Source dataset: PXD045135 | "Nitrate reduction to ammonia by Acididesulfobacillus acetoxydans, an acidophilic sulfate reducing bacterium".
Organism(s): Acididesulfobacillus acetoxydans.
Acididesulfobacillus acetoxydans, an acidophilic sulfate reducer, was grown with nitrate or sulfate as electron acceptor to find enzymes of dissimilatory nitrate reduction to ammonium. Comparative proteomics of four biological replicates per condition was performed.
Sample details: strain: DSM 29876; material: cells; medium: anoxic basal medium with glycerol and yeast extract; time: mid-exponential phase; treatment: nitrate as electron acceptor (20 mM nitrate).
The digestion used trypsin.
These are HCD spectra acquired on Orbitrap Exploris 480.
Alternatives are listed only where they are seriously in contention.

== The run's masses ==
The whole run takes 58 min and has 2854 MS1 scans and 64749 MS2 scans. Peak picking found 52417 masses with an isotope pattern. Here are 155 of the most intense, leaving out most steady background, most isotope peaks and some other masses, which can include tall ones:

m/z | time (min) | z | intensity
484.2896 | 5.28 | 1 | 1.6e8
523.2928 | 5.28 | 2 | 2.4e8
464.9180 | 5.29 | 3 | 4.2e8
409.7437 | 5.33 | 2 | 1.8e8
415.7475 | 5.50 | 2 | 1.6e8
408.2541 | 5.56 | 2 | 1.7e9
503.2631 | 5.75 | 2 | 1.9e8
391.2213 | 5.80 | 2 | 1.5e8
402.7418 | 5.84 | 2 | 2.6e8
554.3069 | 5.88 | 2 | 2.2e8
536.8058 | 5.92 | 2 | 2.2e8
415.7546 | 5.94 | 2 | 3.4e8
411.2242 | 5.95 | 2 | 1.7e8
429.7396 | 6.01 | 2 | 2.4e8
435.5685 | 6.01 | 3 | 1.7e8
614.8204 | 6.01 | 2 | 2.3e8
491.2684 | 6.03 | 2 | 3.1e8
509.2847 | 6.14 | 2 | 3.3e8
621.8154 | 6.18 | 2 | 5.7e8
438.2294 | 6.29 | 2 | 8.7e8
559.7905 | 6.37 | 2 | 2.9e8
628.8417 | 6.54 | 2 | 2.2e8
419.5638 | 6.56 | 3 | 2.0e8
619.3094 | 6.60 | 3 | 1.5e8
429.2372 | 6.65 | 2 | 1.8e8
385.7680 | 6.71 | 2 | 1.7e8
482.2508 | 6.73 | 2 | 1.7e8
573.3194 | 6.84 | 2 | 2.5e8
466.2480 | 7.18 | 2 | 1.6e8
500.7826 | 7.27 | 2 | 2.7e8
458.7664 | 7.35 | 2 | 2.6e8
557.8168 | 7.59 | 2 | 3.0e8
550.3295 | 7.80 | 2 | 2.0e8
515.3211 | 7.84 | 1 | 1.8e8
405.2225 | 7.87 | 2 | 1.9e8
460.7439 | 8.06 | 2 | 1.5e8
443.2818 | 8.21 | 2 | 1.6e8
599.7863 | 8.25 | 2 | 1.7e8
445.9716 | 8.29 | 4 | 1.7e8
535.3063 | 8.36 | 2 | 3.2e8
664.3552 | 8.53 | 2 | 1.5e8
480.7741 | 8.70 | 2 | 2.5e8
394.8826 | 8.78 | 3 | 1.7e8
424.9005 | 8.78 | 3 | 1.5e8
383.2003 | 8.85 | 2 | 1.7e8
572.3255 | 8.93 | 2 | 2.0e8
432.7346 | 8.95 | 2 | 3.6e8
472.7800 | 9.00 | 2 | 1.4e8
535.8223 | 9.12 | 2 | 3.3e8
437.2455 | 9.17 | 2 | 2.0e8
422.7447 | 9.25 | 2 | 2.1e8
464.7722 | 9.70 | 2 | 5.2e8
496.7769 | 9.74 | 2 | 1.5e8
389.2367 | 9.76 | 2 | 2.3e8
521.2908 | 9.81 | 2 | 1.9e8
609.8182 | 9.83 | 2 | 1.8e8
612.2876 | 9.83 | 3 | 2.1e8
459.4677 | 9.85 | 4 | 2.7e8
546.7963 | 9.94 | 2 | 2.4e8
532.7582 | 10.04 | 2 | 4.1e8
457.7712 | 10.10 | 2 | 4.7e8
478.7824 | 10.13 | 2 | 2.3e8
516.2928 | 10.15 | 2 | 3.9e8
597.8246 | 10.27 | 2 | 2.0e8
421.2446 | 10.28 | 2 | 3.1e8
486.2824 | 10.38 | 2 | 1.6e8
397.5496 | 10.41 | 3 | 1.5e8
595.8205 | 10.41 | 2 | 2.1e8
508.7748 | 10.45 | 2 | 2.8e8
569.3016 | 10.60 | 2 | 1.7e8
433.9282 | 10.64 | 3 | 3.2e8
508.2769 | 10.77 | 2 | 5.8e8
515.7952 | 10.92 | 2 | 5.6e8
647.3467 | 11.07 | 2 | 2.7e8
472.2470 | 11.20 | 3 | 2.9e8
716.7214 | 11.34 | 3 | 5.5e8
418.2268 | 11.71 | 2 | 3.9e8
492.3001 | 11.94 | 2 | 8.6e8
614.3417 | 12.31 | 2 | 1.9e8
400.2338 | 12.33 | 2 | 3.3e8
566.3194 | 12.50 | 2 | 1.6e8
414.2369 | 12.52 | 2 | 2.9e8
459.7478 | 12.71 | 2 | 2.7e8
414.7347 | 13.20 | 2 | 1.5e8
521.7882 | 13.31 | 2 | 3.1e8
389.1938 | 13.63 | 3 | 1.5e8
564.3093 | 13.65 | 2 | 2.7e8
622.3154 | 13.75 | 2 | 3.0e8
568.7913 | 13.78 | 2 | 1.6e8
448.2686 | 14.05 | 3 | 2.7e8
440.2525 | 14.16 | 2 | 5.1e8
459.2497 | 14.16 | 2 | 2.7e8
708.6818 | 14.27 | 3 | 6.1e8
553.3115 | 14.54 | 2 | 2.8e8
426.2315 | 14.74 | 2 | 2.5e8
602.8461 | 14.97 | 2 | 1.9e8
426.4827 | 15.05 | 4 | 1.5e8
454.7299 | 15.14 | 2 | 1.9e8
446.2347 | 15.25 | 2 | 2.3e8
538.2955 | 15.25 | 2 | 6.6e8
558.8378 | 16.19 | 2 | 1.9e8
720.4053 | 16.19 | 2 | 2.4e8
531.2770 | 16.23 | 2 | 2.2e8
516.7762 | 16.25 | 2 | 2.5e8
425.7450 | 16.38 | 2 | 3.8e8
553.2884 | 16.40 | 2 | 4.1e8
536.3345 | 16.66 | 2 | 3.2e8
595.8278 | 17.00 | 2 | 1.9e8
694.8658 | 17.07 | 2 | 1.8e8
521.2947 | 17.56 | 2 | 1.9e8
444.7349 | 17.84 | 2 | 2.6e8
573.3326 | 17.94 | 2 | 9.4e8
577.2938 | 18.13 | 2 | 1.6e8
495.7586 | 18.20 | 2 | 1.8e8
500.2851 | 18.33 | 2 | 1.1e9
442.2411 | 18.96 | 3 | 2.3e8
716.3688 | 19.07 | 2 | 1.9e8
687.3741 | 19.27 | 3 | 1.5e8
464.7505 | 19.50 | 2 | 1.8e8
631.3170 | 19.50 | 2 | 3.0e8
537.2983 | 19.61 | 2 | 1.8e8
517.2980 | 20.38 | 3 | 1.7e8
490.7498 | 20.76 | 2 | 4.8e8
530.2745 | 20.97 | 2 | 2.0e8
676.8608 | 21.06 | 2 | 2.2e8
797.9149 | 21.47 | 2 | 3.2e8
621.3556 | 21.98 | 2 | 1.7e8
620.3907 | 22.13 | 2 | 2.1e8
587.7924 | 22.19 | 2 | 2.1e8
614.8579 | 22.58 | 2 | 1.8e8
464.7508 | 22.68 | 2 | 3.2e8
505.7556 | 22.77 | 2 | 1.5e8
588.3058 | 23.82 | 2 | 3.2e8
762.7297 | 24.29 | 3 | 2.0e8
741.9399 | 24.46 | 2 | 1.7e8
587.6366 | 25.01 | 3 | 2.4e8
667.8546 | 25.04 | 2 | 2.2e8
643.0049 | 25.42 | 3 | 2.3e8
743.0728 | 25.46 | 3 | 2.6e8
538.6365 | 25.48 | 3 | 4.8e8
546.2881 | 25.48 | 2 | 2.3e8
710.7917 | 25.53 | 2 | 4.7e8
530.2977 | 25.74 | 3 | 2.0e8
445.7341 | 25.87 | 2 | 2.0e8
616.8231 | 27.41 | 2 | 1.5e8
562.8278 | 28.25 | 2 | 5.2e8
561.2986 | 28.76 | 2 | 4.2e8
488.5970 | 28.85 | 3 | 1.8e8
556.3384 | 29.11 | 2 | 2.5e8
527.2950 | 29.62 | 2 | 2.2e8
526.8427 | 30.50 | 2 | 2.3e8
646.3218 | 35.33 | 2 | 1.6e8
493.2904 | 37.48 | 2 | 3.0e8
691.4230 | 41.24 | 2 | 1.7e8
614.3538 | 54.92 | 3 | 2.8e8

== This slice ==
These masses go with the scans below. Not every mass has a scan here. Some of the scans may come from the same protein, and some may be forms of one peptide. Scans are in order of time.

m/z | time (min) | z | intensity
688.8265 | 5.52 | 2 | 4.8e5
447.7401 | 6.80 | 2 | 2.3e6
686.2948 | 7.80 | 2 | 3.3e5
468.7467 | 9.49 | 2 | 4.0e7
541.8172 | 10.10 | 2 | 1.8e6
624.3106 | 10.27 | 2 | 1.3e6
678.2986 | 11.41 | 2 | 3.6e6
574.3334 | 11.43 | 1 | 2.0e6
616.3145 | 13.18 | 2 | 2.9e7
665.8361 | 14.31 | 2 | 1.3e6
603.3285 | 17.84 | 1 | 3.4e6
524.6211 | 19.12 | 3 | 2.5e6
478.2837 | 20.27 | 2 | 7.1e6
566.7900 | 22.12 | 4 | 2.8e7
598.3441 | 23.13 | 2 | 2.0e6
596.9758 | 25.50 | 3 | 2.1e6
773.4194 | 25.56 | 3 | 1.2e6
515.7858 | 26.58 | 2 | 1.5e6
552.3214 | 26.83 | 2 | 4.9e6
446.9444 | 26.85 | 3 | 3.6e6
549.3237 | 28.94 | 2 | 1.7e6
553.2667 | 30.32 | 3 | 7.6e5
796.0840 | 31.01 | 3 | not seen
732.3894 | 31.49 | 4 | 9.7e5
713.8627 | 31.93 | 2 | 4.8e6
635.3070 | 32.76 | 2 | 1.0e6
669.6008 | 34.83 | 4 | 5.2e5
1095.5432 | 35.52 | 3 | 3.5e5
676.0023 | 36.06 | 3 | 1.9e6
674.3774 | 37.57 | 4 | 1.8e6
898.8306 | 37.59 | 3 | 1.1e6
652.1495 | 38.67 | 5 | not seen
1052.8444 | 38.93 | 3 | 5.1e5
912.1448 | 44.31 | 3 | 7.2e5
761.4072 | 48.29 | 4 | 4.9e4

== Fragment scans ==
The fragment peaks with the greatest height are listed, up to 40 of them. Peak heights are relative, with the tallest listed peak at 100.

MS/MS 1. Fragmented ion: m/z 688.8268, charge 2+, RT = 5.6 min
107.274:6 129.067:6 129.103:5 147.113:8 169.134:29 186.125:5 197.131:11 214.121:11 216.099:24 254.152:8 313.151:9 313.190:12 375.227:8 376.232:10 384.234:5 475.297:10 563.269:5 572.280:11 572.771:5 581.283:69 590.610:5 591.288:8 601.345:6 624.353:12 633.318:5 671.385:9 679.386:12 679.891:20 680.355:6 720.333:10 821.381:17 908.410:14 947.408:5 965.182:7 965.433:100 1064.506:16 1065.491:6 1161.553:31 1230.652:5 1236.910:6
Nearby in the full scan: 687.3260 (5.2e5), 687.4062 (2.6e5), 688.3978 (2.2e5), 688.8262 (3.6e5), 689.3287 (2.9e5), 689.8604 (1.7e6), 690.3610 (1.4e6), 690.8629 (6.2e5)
Best match: TNPVGSTESNSQR
Match confidence: 0.99
From: N-acetylmuramoyl-L-alanine amidase LytC (DEACI_1688, A0A8S0X7F6)
Assigned peaks:
965.433  y9+
581.283  y11++
1161.553  y11+
169.134  internal PV-CO
216.099  b2+
821.381  y7+
1064.506  y10+
908.410  y8+
197.131  internal PV
572.280  y11-H2O++
720.333  y6+
313.151  b3+
254.152  internal PVG
591.288  y5+
572.771  y11-NH3++

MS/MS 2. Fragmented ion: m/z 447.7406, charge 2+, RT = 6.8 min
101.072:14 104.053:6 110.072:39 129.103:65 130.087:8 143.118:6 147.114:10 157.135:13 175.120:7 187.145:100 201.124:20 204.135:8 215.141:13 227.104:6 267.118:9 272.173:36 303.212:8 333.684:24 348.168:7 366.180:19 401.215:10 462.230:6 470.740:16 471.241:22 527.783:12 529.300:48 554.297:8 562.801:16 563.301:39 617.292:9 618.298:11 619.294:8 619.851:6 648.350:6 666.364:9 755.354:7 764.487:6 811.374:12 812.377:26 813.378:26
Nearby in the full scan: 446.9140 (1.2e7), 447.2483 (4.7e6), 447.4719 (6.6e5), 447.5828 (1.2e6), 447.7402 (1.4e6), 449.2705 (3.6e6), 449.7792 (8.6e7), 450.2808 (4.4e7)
Best match: DIHPEVGK
Match confidence: 0.99
From: Glutamyl-tRNA reductase (hemA, A0A8S0W3J2)
Assigned peaks:
129.103  y1-H2O+
529.300  y5+
110.072  imm(H)
333.684  y6++
201.124  a2+
366.180  b3+
147.114  y1+
666.364  y6+
204.135  y2+
130.087  y1-NH3+
348.168  b3-H2O+
648.350  y6-H2O+

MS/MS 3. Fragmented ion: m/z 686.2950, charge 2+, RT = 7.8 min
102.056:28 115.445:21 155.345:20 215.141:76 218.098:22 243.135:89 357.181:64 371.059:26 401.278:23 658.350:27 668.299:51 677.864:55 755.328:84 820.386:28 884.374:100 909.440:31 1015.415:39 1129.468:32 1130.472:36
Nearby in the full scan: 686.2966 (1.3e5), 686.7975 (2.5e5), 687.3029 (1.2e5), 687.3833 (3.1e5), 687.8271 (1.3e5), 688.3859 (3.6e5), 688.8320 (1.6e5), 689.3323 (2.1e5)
Best match: IENMESGTM[Oxidation]DTK
Match confidence: 0.90
From: Glutathione-binding protein GsiB (DEACI_1382, A0A8S0WN53)
Assigned peaks:
884.374  y8+
243.135  b2+
755.328  y7+
215.141  a2+
357.181  b3+
668.299  y6+
1015.415  y9+
1130.472  y10+ isotope
1129.468  y10+
102.056  imm(E)

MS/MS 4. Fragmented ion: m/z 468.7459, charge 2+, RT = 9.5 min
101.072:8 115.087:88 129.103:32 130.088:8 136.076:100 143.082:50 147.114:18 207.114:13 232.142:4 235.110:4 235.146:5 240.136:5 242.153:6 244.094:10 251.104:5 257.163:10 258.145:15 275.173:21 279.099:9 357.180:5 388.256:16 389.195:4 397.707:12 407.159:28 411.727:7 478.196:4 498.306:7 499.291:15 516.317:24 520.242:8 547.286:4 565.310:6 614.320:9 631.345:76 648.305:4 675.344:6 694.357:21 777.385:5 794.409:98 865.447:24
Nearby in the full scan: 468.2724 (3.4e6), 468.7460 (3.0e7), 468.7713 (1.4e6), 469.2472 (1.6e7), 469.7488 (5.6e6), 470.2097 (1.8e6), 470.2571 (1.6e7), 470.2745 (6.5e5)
Best match: AAYDQIQK
Match confidence: 0.99
From: Glutathione-binding protein GsiB (DEACI_1382, A0A8S0WN53)
Assigned peaks:
136.076  imm(Y)
794.409  y6+
115.087  a2+
631.345  y5+
143.082  b2+
129.103  y1-H2O+
407.159  internal YDQ
516.317  y4+
865.447  y7+
275.173  y2+
147.114  y1+
388.256  y3+
258.145  y2-NH3+
499.291  y4-NH3+
207.114  internal AY-CO
397.707  y6++
257.163  y2-H2O+
244.094  internal DQ
279.099  internal YD
614.320  y5-NH3+
520.242  internal YDQI
130.088  y1-NH3+
101.072  imm(Q)
498.306  y4-H2O+
242.153  internal QI
777.385  y6-NH3+
357.180  internal DQI
251.104  internal YD-CO
235.110  internal AY
389.195  y6-NH3++
478.196  internal AYDQ

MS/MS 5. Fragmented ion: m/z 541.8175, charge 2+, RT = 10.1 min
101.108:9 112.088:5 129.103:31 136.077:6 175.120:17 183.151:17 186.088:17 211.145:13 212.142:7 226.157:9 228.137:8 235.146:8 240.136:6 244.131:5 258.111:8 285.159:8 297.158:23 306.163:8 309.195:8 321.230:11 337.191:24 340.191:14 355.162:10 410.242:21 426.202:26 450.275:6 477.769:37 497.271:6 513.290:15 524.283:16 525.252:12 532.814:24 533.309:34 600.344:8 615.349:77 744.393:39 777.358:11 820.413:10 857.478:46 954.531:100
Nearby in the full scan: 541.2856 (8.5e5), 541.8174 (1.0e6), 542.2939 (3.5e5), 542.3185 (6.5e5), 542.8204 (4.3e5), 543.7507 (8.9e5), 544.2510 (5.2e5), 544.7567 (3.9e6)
Best match: KPLEPLTER
Match confidence: 0.99
From: 2-hydroxyhexa-2,4-dienoate hydratase (DEACI_1573, A0A8S0X4M9)
Assigned peaks:
954.531  y8+
615.349  y5+
857.478  y7+
744.393  y6+
477.769  y8++
533.309  precursor-NH3++
532.814  precursor-H2O++
175.120  y1+
183.151  internal PL-CO
340.191  internal PLE
211.145  internal PL
321.230  b3-H2O+
226.157  b2+
101.108  a1+
450.275  b4-H2O+
112.088  imm(R-NH3)

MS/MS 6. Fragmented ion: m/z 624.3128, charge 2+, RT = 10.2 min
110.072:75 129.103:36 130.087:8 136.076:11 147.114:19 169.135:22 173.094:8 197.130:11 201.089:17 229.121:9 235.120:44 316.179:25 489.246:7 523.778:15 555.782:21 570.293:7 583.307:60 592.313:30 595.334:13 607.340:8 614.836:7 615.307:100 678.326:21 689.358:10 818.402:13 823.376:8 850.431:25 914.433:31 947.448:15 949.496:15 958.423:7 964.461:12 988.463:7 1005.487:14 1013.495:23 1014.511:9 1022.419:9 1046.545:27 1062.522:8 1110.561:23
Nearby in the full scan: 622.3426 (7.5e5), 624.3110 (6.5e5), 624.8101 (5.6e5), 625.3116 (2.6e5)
Best match: HPVGTGEYM[Oxidation]LK
Match confidence: 0.99
From: Glutathione-binding protein GsiB (DEACI_1382, A0A8S0WN53)
Assigned peaks:
615.307  precursor-H2O++
110.072  imm(H)
235.120  b2+
129.103  y1-H2O+
914.433  y8+
592.313  precursor-CH4SO++
850.431  y8-CH4SO+
316.179  b3-H2O+
1110.561  y10+
1013.495  y9+
169.135  internal PV-CO
555.782  y10++
678.326  b7+
147.114  y1+
136.076  imm(Y)
197.130  internal PV
823.376  b8-H2O+
130.087  y1-NH3+
570.293  y4+

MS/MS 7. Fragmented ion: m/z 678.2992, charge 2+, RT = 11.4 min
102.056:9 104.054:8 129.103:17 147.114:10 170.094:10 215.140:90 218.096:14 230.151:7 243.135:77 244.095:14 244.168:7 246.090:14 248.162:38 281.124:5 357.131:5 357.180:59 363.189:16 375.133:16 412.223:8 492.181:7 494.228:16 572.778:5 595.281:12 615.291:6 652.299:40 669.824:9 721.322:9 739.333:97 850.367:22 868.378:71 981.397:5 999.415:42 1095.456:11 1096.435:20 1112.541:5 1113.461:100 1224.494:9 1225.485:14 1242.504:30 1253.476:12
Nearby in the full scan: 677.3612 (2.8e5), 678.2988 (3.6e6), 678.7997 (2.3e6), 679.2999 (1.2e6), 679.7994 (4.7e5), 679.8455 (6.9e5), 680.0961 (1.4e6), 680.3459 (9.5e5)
Relative to scan 3, the neutral mass is about 15.99 Da lighter. The peaks in common include scan 3's b2+ and b3+. Moved by the same mass: that scan's y6+ to 652.299, y7+ to 739.333, y8+ to 868.378, y9+ to 999.415, y10+ to 1113.461.
Best match: IENMESGTMDTK
Match confidence: 0.99
From: Glutathione-binding protein GsiB (DEACI_1382, A0A8S0WN53)
Assigned peaks:
1113.461  y10+
739.333  y7+
215.140  a2+
243.135  b2+
868.378  y8+
357.180  b3+
999.415  y9+
652.299  y6+
248.162  y2+
1242.504  y11+
850.367  y8-H2O+
1096.435  y10-NH3+
129.103  y1-H2O+
494.228  y4+
363.189  y3+
375.133  internal ENM
246.090  internal NM
1225.485  y11-NH3+
218.096  internal NM-CO
244.095  internal EN
595.281  y5+
1095.456  y10-H2O+
147.114  y1+
1224.494  y11-H2O+
721.322  y7-H2O+
102.056  imm(E)
104.054  imm(M)
230.151  y2-H2O+
981.397  y9-H2O+

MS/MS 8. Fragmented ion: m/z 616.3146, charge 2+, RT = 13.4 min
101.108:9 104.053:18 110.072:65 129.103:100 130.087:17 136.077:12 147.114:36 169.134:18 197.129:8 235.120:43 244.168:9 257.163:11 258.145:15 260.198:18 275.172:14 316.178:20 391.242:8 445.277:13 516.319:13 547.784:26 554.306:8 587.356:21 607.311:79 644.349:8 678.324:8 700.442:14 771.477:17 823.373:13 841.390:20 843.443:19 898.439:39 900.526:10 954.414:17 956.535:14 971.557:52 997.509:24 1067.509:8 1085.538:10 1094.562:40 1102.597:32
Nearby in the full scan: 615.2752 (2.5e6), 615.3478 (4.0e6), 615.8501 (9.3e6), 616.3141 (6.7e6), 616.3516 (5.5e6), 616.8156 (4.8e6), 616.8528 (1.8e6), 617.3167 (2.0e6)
Against scan 6, the neutral mass is about 16.00 Da lighter. Shared peaks include that scan's b2+, b7+ and y1+. Moved by the same mass, divided by the ion's charge: scan 6's y4+ to 554.306, y8+ to 898.439, y9+ to 997.509, y10+ to 1094.562, y10++ to 547.784.
Best match: HPVGTGEYMLK
Match confidence: 0.99
From: Glutathione-binding protein GsiB (DEACI_1382, A0A8S0WN53)
Assigned peaks:
129.103  y1-H2O+
607.311  precursor-H2O++
110.072  imm(H)
235.120  b2+
1094.562  y10+
898.439  y8+
147.114  y1+
547.784  y10++
997.509  y9+
316.178  b3-H2O+
841.390  b8+
104.053  imm(M)
169.134  internal PV-CO
260.198  y2+
954.414  b9-H2O+
130.087  y1-NH3+
258.145  internal VGT
823.373  b8-H2O+
136.077  imm(Y)
101.108  imm(K)
197.129  internal PV
1067.509  b10-H2O+
554.306  y4+
391.242  y3+
678.324  b7+
Further peaks fit a co-eluting peptide: KMAEAIAAGIQK (2+, m/z 615.85): y2+ 275.172, y4+ 445.277, y5+ 516.319, y6+ 587.356, b6+ 644.349, y7+ 700.442, y8+ 771.477, b9+ 843.443, y9+ 900.526, b10+ 956.535, y10+ 971.557, y11+ 1102.597

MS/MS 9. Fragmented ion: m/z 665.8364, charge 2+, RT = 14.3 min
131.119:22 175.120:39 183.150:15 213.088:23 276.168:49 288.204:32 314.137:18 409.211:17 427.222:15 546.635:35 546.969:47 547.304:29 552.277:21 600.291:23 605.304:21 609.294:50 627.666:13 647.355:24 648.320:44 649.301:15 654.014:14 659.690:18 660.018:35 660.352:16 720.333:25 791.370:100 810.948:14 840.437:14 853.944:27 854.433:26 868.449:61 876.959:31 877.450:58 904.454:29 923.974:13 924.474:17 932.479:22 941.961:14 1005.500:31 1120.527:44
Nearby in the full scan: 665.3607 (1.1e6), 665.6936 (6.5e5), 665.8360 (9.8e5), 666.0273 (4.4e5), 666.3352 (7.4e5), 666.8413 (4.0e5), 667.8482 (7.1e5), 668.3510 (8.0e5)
Best match: LPDTIADNASSAR
Match confidence: 0.99
From: 2-hydroxyhexa-2,4-dienoate hydratase (DEACI_1573, A0A8S0X4M9)
Assigned peaks:
791.370  y8+
609.294  y12++
1120.527  y11+
175.120  y1+
1005.500  y10+
904.454  y9+
720.333  y7+
600.291  y12-H2O++
605.304  y6+
314.137  internal PDT
409.211  b4-H2O+
427.222  b4+
183.150  a2+

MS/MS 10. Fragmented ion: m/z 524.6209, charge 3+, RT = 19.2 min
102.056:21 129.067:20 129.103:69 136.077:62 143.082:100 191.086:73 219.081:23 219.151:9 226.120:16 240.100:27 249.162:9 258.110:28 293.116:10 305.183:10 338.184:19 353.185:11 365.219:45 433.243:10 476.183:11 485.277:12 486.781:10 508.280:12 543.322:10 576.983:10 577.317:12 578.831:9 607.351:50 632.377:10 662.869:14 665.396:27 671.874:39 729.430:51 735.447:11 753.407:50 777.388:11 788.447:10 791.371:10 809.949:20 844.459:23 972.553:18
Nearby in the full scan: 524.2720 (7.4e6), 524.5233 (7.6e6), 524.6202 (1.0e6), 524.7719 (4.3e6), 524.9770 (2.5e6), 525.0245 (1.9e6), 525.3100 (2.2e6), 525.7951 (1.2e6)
Best match: IKLPDTIADNASSAR
Match confidence: 0.40
Also possible: PLDPSKPDTIFLEV selected as M+1 [0.20]
From: 2-hydroxyhexa-2,4-dienoate hydratase (DEACI_1573, A0A8S0X4M9), if the peptide is right
Assigned peaks, assuming the first:
791.371  y8+
Further peaks fit a co-eluting peptide: SMEQIYEGAIKDPAKQGTK (4+, m/z 524.27): b2+ 219.081, y3+ 305.183, y4+ 433.243, b4+ 476.183, y6+ 632.377, y7+ 729.430, y9+ 972.553

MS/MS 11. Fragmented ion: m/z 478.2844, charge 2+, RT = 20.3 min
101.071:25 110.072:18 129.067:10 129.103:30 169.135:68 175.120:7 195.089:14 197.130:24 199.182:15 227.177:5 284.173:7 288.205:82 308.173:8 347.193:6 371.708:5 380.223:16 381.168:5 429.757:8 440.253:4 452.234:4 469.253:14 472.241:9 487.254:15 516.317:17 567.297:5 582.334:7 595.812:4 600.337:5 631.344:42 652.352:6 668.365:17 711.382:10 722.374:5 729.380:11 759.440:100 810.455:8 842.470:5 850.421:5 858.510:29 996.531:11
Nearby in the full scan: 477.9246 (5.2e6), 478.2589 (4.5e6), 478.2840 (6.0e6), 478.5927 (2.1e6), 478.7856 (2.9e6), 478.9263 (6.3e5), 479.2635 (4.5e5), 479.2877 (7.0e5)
Best match: PVKDLDLR
Match confidence: 0.99
From: 2-hydroxyhexa-2,4-dienoate hydratase (DEACI_1573, A0A8S0X4M9)
Assigned peaks:
759.440  y6+
288.205  y2+
169.135  a2+
631.344  y5+
858.510  y7+
197.130  b2+
516.317  y4+
668.365  b6+
380.223  y6++
472.241  internal KDLD
429.757  y7++
175.120  y1+
371.708  y6-NH3++
440.253  b4+

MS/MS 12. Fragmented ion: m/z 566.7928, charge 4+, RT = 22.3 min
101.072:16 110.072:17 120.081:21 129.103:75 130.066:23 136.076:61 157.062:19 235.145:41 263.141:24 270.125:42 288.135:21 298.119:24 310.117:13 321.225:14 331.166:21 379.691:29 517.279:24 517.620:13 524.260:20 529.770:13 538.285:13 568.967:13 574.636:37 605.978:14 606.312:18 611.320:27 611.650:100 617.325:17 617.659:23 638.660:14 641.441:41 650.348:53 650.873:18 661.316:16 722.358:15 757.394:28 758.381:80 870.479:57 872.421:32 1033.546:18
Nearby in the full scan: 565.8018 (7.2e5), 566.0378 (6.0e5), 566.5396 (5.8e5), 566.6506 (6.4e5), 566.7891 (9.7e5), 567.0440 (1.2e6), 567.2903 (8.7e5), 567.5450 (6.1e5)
Best match: EWVQGDHLTVVKNPHYWR
Match confidence: 0.90
From: Glutathione-binding protein GsiB (DEACI_1382, A0A8S0WN53)
Assigned peaks:
758.381  y5+
136.076  imm(Y)
650.348  y10++
574.636  y14+++
872.421  y6+
379.691  y5++
517.279  y12+++
298.119  b2-H2O+
617.659  y15+++ isotope
331.166  y4++
288.135  a2+
524.260  y3+
110.072  imm(H)
617.325  y15+++
661.316  y4+
101.072  imm(Q)
310.117  internal GDH

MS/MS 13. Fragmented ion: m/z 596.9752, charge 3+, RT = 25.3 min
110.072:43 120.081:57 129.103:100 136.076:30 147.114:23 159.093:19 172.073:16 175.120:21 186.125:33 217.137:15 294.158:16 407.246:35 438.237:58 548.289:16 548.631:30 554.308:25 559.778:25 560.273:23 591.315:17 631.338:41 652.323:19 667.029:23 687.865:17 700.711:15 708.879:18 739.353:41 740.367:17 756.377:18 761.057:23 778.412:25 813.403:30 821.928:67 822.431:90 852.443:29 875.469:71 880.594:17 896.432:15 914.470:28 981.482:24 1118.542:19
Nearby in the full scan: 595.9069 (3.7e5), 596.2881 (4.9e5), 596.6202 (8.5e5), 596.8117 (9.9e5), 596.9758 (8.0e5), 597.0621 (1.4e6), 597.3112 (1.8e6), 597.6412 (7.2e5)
Best match: HGVIFSDGTPFNAEAVK
Match confidence: 0.99
From: Glutathione-binding protein GsiB (DEACI_1382, A0A8S0WN53)
Assigned peaks:
129.103  y1-H2O+
875.469  y8+
438.237  y8++
120.081  imm(F)
110.072  imm(H)
631.338  y6+
407.246  b4+
813.403  b8+
778.412  y7+
554.308  b5+
147.114  y1+
756.377  b7+
294.158  b3+
896.432  b9-H2O+
Further peaks fit a co-eluting peptide: NGNTGIGKPEGLKHELSGFWSR (4+, m/z 596.82): b2+ 172.073, y1+ 175.120, y5+ 652.323, y6+ 739.353, y7+ 852.443, y8+ 981.482, y9+ 1118.542

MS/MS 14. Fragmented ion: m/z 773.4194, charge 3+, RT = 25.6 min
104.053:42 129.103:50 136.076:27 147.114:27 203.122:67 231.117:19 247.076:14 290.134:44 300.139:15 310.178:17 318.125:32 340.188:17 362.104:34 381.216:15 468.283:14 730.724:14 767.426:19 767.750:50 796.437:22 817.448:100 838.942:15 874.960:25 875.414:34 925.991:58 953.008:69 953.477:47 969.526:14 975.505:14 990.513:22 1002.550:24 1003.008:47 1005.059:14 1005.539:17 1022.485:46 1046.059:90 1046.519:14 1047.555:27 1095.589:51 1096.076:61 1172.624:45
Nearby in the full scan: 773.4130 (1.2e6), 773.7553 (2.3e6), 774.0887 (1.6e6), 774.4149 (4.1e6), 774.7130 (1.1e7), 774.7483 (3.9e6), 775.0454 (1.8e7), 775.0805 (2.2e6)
Best match: KPLEPLTERYPGLSIQDAYK
Match confidence: 0.90
From: 2-hydroxyhexa-2,4-dienoate hydratase (DEACI_1573, A0A8S0X4M9)
Assigned peaks:
925.991  y16++
1095.589  y19++
129.103  y1-H2O+
767.750  precursor-NH3+++
147.114  y1+
136.076  imm(Y)
990.513  y17++
767.426  precursor-H2O+++
310.178  y2+
340.188  internal PLE
381.216  y3+
969.526  b17++
730.724  y19+++
468.283  b4+

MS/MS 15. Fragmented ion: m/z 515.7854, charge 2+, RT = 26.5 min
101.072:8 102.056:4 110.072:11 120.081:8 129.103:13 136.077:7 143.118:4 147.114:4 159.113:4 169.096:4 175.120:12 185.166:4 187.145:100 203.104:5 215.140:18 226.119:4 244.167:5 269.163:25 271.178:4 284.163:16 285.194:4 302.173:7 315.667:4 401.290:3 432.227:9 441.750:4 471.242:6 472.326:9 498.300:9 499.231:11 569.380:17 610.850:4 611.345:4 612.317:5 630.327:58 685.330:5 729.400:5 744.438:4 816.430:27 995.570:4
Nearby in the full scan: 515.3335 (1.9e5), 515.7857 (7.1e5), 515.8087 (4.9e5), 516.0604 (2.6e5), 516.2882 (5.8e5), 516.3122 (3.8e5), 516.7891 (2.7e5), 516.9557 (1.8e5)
Best match: TISVPTYHL
Match confidence: 0.99
From: N-acetylmuramoyl-L-alanine amidase LytC (DEACI_1688, A0A8S0X7F6)
Assigned peaks:
187.145  a2+
630.327  y5+
816.430  y7+
269.163  y2+
215.140  b2+
284.163  b3-H2O+
499.231  internal PTYH
110.072  imm(H)
498.300  b5+
432.227  y3+
136.077  imm(Y)
302.173  b3+
729.400  y6+
612.317  y5-H2O+
315.667  y5++

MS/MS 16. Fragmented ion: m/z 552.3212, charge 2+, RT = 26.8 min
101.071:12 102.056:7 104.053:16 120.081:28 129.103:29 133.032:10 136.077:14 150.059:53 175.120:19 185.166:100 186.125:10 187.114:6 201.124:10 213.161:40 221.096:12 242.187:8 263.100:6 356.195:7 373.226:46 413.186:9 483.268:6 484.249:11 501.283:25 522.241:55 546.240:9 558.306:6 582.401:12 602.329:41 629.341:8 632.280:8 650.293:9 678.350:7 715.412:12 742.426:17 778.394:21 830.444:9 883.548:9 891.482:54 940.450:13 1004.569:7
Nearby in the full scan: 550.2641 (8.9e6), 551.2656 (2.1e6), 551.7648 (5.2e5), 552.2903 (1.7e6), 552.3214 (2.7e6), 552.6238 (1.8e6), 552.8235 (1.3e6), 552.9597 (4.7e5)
Best match: VILKQPFGAM
Match confidence: 0.99
From: Glutathione-binding protein GsiB (DEACI_1382, A0A8S0WN53)
Assigned peaks:
185.166  a2+
522.241  y5+
891.482  y8+
150.059  y1+
213.161  b2+
120.081  imm(F)
501.283  internal KQPF
778.394  y7+
104.053  imm(M)
101.071  imm(Q)
582.401  b5+
221.096  y2+
883.548  b8+
650.293  y6+
242.187  internal LK
1004.569  y9+

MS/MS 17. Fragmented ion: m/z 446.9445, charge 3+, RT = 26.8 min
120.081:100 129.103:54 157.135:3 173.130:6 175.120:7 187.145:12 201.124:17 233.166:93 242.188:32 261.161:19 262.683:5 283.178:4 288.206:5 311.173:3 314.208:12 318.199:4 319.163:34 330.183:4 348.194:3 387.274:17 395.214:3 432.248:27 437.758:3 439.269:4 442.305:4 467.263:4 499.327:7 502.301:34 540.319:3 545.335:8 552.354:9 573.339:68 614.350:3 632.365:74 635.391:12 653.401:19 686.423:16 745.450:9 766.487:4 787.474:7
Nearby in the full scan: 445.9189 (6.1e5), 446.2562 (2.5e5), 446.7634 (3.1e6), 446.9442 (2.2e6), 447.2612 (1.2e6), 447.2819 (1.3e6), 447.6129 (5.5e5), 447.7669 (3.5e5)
Best match: LKGPGVTIADVLR
Match confidence: 0.99
From: 2-hydroxyhexa-2,4-dienoate hydratase (DEACI_1573, A0A8S0X4M9)
Assigned peaks:
573.339  y5+
502.301  y4+
242.188  b2+
653.401  b7+
387.274  y3+
686.423  y6+
314.208  internal VTI
635.391  b7-H2O+
552.354  b6+
787.474  y7+
175.120  y1+
288.206  y2+
283.178  internal KGP
766.487  b8+
318.199  b7-H2O++
540.319  y11-H2O++
311.173  internal GPGV

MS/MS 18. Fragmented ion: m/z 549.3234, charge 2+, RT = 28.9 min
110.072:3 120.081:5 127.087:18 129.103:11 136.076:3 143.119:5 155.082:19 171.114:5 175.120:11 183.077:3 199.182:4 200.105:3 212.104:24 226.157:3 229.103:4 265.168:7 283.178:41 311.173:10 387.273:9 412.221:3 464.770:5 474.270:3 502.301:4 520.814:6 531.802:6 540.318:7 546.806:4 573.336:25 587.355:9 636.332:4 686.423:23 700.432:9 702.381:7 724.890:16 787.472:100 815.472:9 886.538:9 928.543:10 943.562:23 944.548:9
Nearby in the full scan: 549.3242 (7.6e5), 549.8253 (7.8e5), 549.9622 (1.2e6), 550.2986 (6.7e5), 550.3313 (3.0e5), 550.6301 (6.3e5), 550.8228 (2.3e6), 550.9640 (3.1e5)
Relative to scan 17, the neutral mass is about 241.18 Da lighter. The peaks in common include scan 17's y1+, y3+, y4+, y5+, y6+ and y7+. Moved by the same mass: that scan's b6+ to 311.173 (b4+ here), b7+ to 412.221 (b5+ here).
Best match: GPGVTIADVLR
Match confidence: 0.99
From: 2-hydroxyhexa-2,4-dienoate hydratase (DEACI_1573, A0A8S0X4M9)
Assigned peaks:
787.472  y7+
283.178  a4+
573.336  y5+
212.104  b3+
943.562  y9+
686.423  y6+
155.082  b2+
127.087  a2+
175.120  y1+
311.173  b4+
387.273  y3+
886.538  y8+
540.318  precursor-H2O++
520.814  y10++
502.301  y4+
412.221  b5+

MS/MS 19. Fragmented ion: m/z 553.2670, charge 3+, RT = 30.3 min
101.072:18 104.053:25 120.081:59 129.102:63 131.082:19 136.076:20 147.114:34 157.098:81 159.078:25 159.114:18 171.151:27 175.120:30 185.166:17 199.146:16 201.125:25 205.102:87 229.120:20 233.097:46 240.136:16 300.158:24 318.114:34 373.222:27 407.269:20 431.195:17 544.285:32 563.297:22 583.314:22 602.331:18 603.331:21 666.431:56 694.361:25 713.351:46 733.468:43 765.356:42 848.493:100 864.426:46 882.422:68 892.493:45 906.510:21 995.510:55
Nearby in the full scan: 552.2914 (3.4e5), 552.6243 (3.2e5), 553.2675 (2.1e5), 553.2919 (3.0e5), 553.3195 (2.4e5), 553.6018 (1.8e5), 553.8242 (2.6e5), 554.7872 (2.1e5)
Best match: TMMEGLIGFDREMK
Match confidence: 0.90
From: Glutathione-binding protein GsiB (DEACI_1382, A0A8S0WN53)
Assigned peaks:
205.102  a2+
882.422  y7+
129.102  y1-H2O+
120.081  imm(F)
995.510  y8+
864.426  y7-H2O+
713.351  y12++
233.097  b2+
147.114  y1+
318.114  internal MEG
104.053  imm(M)
300.158  internal EGL
563.297  y4+
583.314  y10++

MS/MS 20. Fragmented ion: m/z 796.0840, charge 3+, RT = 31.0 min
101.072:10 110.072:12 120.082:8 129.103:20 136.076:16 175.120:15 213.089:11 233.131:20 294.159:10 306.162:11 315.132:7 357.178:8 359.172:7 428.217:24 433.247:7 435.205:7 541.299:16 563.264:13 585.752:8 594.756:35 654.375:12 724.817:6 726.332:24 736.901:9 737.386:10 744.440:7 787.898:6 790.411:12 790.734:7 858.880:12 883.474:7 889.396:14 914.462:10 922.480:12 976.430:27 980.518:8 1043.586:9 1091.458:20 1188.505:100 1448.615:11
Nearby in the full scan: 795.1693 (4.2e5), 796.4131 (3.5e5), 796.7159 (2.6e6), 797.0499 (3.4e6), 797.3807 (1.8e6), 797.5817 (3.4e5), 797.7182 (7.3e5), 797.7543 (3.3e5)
Compared with scan 13, the neutral mass is about 597.33 Da heavier. Shared peaks include scan 13's b3+. Shifted by that mass, divided by the ion's charge: scan 13's y1+ to 744.440 (y6+ here), y8++ to 736.901 (y13++ here).
Best match: HGVIFSDGTPFNAEAVKVNIDR
Match confidence: 0.60
From: Glutathione-binding protein GsiB (DEACI_1382, A0A8S0WN53), if the peptide is right
Assigned peaks:
175.120  y1+
790.411  precursor-NH3+++
110.072  imm(H)
294.159  b3+
1043.586  y9+
736.901  y13++
120.082  imm(F)
744.440  y6+
Further peaks fit a co-eluting peptide: LDQALLQTGPYPDSYYQEMR (3+, m/z 796.71): y2+ 306.162, b3+ 357.178, b4+ 428.217, y3+ 435.205, b5+ 541.299, y4+ 563.264, y5+ 726.332, y6+ 889.396, y7+ 976.430, y8+ 1091.458, y9+ 1188.505, y11+ 1448.615

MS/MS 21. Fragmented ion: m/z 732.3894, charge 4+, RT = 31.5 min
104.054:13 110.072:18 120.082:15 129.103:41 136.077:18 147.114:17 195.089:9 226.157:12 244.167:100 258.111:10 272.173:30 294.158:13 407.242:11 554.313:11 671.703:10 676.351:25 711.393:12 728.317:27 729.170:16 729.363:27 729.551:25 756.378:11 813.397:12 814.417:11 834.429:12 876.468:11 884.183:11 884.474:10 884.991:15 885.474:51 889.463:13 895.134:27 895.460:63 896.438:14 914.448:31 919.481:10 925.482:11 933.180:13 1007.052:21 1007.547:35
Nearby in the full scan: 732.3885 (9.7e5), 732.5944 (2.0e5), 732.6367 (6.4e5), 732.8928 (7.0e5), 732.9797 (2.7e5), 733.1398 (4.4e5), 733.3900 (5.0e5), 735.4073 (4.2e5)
Compared with scan 13, this peptide measures about 1137.62 Da heavier. Recurring here: that scan's b3+, b4+, b5+, b7+, b8+ and y1+. Moved by the same mass, divided by the ion's charge: that scan's y8++ to 1007.052 (y18++ here).
Best match: HGVIFSDGTPFNAEAVKVNIDRLSDPK
Match confidence: 0.90
From: Glutathione-binding protein GsiB (DEACI_1382, A0A8S0WN53)
Assigned peaks:
244.167  y2+
129.103  y1-H2O+
1007.547  y18++ isotope
914.448  b9+
895.134  b25+++
1007.052  y18++
110.072  imm(H)
147.114  y1+
120.082  imm(F)
884.991  y16++
896.438  b9-H2O+
294.158  b3+
226.157  y2-H2O+
813.397  b8+
554.313  b5+
876.468  y16-NH3++
407.242  b4+
756.378  b7+
671.703  y18+++
195.089  b2+

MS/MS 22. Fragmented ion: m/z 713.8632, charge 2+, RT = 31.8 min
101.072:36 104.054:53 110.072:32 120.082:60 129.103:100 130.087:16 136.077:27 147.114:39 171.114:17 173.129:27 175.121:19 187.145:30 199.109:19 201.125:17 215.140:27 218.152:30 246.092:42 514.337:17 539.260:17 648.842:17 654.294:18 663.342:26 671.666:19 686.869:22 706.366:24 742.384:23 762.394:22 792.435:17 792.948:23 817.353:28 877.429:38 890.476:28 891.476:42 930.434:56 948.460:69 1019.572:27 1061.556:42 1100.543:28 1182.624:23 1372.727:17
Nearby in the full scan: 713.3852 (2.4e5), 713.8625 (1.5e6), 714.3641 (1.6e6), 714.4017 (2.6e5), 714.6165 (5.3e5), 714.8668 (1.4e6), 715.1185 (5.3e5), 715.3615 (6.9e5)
Best match: MNYKDIAEMLAK
Match confidence: 0.90
From: 2-hydroxyhexa-2,4-dienoate hydratase (DEACI_1573, A0A8S0X4M9)
Assigned peaks:
129.103  y1-H2O+
104.054  imm(M)
246.092  b2+
147.114  y1+
218.152  y2+
890.476  y8+
136.077  imm(Y)
201.125  y2-NH3+
130.087  y1-NH3+

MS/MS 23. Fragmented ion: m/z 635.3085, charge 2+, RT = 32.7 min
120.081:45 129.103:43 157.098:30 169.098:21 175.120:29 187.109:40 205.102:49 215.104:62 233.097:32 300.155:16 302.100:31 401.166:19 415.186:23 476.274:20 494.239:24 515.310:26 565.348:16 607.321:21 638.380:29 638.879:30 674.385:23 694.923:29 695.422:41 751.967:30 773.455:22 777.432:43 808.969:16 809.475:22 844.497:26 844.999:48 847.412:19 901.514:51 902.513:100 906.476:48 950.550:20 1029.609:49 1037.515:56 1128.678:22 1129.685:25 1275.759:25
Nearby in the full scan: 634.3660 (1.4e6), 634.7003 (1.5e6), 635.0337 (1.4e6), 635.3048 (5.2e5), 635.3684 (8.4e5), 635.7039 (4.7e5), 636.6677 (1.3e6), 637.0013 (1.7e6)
Against scan 19, this peptide measures about 388.18 Da lighter. Shared peaks include that scan's b2+. Moved by the same mass: scan 19's y4+ to 175.120 (y1+ here), y7+ to 494.239 (y4+ here), y8+ to 607.321 (y5+ here).
Best match: TMMEGLIGFDR
Match confidence: 0.99
From: Glutathione-binding protein GsiB (DEACI_1382, A0A8S0WN53)
Assigned peaks:
1037.515  y9+
205.102  a2+
906.476  y8+
120.081  imm(F)
777.432  y7+
233.097  b2+
175.120  y1+
494.239  y4+
607.321  y5+
300.155  internal EGL
Further peaks fit a co-eluting peptide: VDADILFVKQVEEKIR (3+, m/z 634.70): b2+ 215.104, b4+ 401.166, y5+ 674.385, y6+ 773.455, y7+ 901.514, y8+ 1029.609, y9+ 1128.678

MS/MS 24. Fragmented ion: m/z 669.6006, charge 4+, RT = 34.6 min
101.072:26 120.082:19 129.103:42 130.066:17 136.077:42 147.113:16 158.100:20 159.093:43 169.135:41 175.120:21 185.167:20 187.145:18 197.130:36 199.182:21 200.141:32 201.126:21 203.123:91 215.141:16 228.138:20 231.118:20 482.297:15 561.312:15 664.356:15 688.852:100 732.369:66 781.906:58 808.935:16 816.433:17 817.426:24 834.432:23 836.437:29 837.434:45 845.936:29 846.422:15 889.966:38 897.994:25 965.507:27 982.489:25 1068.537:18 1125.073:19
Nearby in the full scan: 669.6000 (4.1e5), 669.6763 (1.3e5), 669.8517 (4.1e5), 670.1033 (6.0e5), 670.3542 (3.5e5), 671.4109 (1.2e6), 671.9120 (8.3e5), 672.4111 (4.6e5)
Best match: MVPVLATSWQVSPDAKEYTFHLR
Match confidence: 0.90
From: Glutathione-binding protein GsiB (DEACI_1382, A0A8S0WN53)
Assigned peaks:
688.852  y11++
203.123  a2+
732.369  y12++
781.906  y13++
837.434  y14-NH3++
159.093  imm(W)
136.077  imm(Y)
169.135  internal VP-CO
197.130  internal VP
200.141  internal AK
845.936  y14++
836.437  y6+
965.507  y7+
101.072  imm(Q)
982.489  y16++
834.432  b22+++
175.120  y1+
231.118  b2+
1125.073  y19++
120.082  imm(F)
1068.537  y18++
482.297  internal PVLAT

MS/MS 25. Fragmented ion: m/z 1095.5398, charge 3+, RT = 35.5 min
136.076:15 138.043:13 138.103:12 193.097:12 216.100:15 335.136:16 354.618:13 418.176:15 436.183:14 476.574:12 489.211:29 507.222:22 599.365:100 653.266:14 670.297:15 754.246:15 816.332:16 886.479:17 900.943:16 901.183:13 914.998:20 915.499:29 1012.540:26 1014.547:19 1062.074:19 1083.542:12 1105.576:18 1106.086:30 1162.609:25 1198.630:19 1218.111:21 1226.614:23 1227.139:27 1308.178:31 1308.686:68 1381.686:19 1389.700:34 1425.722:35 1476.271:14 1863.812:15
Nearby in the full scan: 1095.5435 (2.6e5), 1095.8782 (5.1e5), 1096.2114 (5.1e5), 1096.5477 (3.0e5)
Best match: GYNTAYYQNSVVNNEIQQAIQTADPAQRK
Match confidence: 0.90
From: Glutathione-binding protein GsiB (DEACI_1382, A0A8S0WN53)
Assigned peaks:
599.365  y5+
1308.686  y12-H2O+
1389.700  y24++
1308.178  y23++
1106.086  y20++ isotope
489.211  b5-H2O+
1012.540  y18++
1162.609  y21++
1226.614  y22++
507.222  b5+
1218.111  y22-NH3++
1062.074  y19++
1198.630  y11+
1014.547  y9+
1105.576  y20++
886.479  y8+
335.136  b3+
816.332  b7-NH3+
136.076  imm(Y)
418.176  b4-H2O+
216.100  internal NT
670.297  b6+
436.183  b4+
653.266  b6-NH3+
193.097  a2+

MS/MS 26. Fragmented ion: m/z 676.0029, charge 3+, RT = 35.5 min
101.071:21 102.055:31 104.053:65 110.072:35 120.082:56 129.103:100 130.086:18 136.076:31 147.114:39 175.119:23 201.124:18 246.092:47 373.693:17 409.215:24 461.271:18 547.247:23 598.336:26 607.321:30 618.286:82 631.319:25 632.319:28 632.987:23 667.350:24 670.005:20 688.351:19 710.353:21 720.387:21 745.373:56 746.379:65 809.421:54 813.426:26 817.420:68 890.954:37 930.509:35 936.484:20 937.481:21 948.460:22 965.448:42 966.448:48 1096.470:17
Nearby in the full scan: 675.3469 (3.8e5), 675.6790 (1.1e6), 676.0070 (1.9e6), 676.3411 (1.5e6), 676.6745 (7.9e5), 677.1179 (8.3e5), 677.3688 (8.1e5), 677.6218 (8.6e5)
Against scan 22, the neutral mass is about 599.28 Da heavier. Recurring here: that scan's b2+. Moved by the same mass: that scan's y1+ to 746.379 (y6+ here), y2+ to 817.420 (y7+ here).
Best match: MNYKDIAEMLAKAENER
Match confidence: 0.99
From: 2-hydroxyhexa-2,4-dienoate hydratase (DEACI_1573, A0A8S0X4M9)
Assigned peaks:
618.286  y5+
817.420  y7+
104.053  imm(M)
746.379  y6+
745.373  y13++
809.421  y14++
966.448  b8+ isotope
246.092  b2+
965.448  b8+
890.954  y15++
930.509  y8+
102.055  imm(E)
136.076  imm(Y)
632.319  y16+++
631.319  y11++
409.215  y7++
547.247  y4+
175.119  y1+
670.005  precursor-H2O+++
373.693  y6++
1096.470  b9+
Further peaks fit a co-eluting peptide: GALDHLISEFESQHSNIK (3+, m/z 675.68): y1+ 147.114, y4+ 461.271, y5+ 598.336, b6+ 607.321, y7+ 813.426, b9+ 936.484

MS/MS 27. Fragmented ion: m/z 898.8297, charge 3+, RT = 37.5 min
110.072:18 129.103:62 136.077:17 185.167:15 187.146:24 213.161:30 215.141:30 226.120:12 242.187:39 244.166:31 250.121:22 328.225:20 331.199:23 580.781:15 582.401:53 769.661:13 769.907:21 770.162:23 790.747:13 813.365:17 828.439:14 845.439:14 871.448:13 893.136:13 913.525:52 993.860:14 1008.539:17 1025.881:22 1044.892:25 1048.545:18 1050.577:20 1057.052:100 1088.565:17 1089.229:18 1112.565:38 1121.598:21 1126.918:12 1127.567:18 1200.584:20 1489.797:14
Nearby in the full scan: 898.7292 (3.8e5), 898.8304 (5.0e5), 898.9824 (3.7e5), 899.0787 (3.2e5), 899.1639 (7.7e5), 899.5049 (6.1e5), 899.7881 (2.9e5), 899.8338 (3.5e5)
Best match: VILKQPFGAMLNNFAHPAALMVSPK
Match confidence: 0.90
From: Glutathione-binding protein GsiB (DEACI_1382, A0A8S0WN53)
Assigned peaks:
1057.052  y20++
129.103  y1-H2O+
582.401  b5+
913.525  y9+
242.187  internal LK
1112.565  y21-NH3++
244.166  y2+
213.161  b2+
331.199  y3+
1050.577  y10+
110.072  imm(H)
1048.545  y20-NH3++
185.167  a2+
226.120  internal QP

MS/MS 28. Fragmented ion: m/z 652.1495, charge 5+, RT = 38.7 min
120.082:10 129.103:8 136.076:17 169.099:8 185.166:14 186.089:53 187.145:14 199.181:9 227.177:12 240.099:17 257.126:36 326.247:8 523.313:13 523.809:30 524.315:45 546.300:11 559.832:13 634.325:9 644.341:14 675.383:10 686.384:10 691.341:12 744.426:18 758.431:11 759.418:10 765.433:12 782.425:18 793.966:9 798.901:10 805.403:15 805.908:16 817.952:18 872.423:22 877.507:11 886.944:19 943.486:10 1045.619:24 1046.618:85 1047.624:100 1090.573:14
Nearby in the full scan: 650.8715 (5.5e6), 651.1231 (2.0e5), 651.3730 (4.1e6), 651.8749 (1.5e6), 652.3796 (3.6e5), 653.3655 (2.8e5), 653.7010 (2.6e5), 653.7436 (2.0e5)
Best match: DIHPEVGKIPAITLYDIDDLREVVDQHR
Match confidence: 0.60
From: Glutamyl-tRNA reductase (hemA, A0A8S0W3J2), if the peptide is right
Assigned peaks:
886.944  y14++
136.076  imm(Y)
805.908  y13++ isotope
805.403  y13++
691.341  b6+
943.486  y15++
686.384  b13++

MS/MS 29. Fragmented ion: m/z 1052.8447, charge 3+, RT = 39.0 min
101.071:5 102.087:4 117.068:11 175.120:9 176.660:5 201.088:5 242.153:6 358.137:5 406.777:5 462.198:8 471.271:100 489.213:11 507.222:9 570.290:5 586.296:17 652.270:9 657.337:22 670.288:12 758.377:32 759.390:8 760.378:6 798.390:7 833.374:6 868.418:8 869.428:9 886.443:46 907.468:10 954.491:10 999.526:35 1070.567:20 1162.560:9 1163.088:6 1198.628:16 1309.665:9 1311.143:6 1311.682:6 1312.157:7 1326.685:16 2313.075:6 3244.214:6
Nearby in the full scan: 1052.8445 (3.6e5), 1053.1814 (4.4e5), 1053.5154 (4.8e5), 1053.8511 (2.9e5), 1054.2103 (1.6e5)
Against scan 25, the neutral mass is about 128.09 Da lighter. The peaks in common include that scan's b5+ and b6+. Moved by the same mass: scan 25's y5+ to 471.271 (y4+ here), y8+ to 758.377 (y7+ here), y9+ to 886.443 (y8+ here), y11+ to 1070.567 (y10+ here).
Best match: GYNTAYYQNSVVNNEIQQAIQTADPAQR
Match confidence: 0.90
From: Glutathione-binding protein GsiB (DEACI_1382, A0A8S0WN53)
Assigned peaks:
471.271  y4+
886.443  y8+
999.526  y9+
758.377  y7+
657.337  y6+
1070.567  y10+
586.296  y5+
1326.685  y12+
1198.628  y11+
670.288  b6+
489.213  b5-H2O+
869.428  y8-NH3+
1309.665  y12-NH3+
175.120  y1+
652.270  b6-H2O+
507.222  b5+
242.153  internal IQ
358.137  internal NNE
101.071  imm(Q)

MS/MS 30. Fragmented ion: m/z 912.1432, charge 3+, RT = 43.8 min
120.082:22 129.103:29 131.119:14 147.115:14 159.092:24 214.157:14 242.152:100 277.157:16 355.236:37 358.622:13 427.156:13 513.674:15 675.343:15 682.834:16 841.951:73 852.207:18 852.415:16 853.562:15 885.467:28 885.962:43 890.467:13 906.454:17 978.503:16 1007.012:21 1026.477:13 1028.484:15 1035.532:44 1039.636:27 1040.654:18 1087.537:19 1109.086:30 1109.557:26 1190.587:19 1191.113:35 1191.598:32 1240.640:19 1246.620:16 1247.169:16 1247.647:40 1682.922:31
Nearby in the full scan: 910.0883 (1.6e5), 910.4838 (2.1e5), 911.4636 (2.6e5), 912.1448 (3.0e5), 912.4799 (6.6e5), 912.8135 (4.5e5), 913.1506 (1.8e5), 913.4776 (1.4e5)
Best match: IQLYFGGWSPSTGDADWGIRPLLGK
Match confidence: 0.90
From: Glutathione-binding protein GsiB (DEACI_1382, A0A8S0WN53)
Assigned peaks:
242.152  b2+
841.951  y16++
1035.532  y20++
885.962  y17++ isotope
355.236  b3+
129.103  y1-H2O+
885.467  y17++
1039.636  y9+
159.092  imm(W)
120.082  imm(F)
1007.012  y19++
1190.587  y22++
906.454  precursor-NH3+++
277.157  internal LY
978.503  y18++
853.562  y8+
214.157  a2+
147.115  y1+

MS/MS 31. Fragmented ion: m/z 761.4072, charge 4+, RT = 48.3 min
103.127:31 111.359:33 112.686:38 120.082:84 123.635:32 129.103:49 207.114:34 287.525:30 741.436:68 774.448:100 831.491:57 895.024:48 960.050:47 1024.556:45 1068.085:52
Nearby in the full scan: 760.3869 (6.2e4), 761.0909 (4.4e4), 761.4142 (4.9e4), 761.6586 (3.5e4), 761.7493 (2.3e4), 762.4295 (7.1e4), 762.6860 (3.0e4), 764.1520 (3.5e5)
Best match: no reliable match

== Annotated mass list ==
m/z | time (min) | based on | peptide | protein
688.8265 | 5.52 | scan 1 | TNPVGSTESNSQR | N-acetylmuramoyl-L-alanine amidase LytC (A0A8S0X7F6)
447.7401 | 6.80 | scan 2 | DIHPEVGK | hemA
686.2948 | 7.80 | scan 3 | IENMESGTM[Oxidation]DTK | Glutathione-binding protein GsiB (A0A8S0WN53)
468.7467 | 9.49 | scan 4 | AAYDQIQK | Glutathione-binding protein GsiB (A0A8S0WN53)
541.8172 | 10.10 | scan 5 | KPLEPLTER | 2-hydroxyhexa-2,4-dienoate hydratase (A0A8S0X4M9)
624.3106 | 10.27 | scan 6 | HPVGTGEYM[Oxidation]LK | Glutathione-binding protein GsiB (A0A8S0WN53)
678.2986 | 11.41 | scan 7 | IENMESGTMDTK | Glutathione-binding protein GsiB (A0A8S0WN53)
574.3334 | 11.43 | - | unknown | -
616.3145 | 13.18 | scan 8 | HPVGTGEYMLK | Glutathione-binding protein GsiB (A0A8S0WN53)
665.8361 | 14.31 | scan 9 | LPDTIADNASSAR | 2-hydroxyhexa-2,4-dienoate hydratase (A0A8S0X4M9)
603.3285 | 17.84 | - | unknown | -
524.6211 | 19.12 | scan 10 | IKLPDTIADNASSAR (only a guess) | 2-hydroxyhexa-2,4-dienoate hydratase (A0A8S0X4M9), if the peptide is right
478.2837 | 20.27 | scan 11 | PVKDLDLR | 2-hydroxyhexa-2,4-dienoate hydratase (A0A8S0X4M9)
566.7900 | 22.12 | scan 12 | EWVQGDHLTVVKNPHYWR | Glutathione-binding protein GsiB (A0A8S0WN53)
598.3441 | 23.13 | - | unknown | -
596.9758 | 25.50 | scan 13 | HGVIFSDGTPFNAEAVK | Glutathione-binding protein GsiB (A0A8S0WN53)
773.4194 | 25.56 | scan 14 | KPLEPLTERYPGLSIQDAYK | 2-hydroxyhexa-2,4-dienoate hydratase (A0A8S0X4M9)
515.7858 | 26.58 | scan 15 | TISVPTYHL | N-acetylmuramoyl-L-alanine amidase LytC (A0A8S0X7F6)
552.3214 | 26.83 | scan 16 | VILKQPFGAM | Glutathione-binding protein GsiB (A0A8S0WN53)
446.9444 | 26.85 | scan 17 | LKGPGVTIADVLR | 2-hydroxyhexa-2,4-dienoate hydratase (A0A8S0X4M9)
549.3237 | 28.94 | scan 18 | GPGVTIADVLR | 2-hydroxyhexa-2,4-dienoate hydratase (A0A8S0X4M9)
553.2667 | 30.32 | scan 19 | TMMEGLIGFDREMK | Glutathione-binding protein GsiB (A0A8S0WN53)
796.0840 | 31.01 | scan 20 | HGVIFSDGTPFNAEAVKVNIDR (uncertain) | Glutathione-binding protein GsiB (A0A8S0WN53), if the peptide is right
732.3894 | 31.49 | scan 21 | HGVIFSDGTPFNAEAVKVNIDRLSDPK | Glutathione-binding protein GsiB (A0A8S0WN53)
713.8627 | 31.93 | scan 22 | MNYKDIAEMLAK | 2-hydroxyhexa-2,4-dienoate hydratase (A0A8S0X4M9)
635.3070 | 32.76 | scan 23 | TMMEGLIGFDR | Glutathione-binding protein GsiB (A0A8S0WN53)
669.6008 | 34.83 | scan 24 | MVPVLATSWQVSPDAKEYTFHLR | Glutathione-binding protein GsiB (A0A8S0WN53)
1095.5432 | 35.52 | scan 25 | GYNTAYYQNSVVNNEIQQAIQTADPAQRK | Glutathione-binding protein GsiB (A0A8S0WN53)
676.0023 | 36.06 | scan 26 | MNYKDIAEMLAKAENER | 2-hydroxyhexa-2,4-dienoate hydratase (A0A8S0X4M9)
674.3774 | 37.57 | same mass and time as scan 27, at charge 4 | VILKQPFGAMLNNFAHPAALMVSPK | Glutathione-binding protein GsiB (A0A8S0WN53)
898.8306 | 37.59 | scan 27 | VILKQPFGAMLNNFAHPAALMVSPK | Glutathione-binding protein GsiB (A0A8S0WN53)
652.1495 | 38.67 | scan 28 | DIHPEVGKIPAITLYDIDDLREVVDQHR (uncertain) | hemA, if the peptide is right
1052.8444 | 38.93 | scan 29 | GYNTAYYQNSVVNNEIQQAIQTADPAQR | Glutathione-binding protein GsiB (A0A8S0WN53)
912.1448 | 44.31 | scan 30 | IQLYFGGWSPSTGDADWGIRPLLGK | Glutathione-binding protein GsiB (A0A8S0WN53)
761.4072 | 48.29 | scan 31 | unknown | -

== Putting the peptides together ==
- Scans 1 and 15: 2 peptides of N-acetylmuramoyl-L-alanine amidase LytC (DEACI_1688, A0A8S0X7F6). These scans cover residues 670-682 and 838-846 of its 1478 residues.
- Scans 3, 4, 6, 7, 8, 12, 13, 16, 19, 21, 23, 24, 25, 27, 29 and 30: 14 peptides of Glutathione-binding protein GsiB (DEACI_1382, A0A8S0WN53). These scans cover residues 70-133, 158-182, 194-222, 392-403, 415-439 and 446-482 of its 526 residues. Scan 20 may belong here too.
- Scans 5, 9, 11, 14, 17, 18, 22 and 26: 8 peptides of 2-hydroxyhexa-2,4-dienoate hydratase (DEACI_1573, A0A8S0X4M9). These scans cover residues 1-37, 113-125, 148-160 and 169-176 of its 257 residues. Scan 10 may belong here too.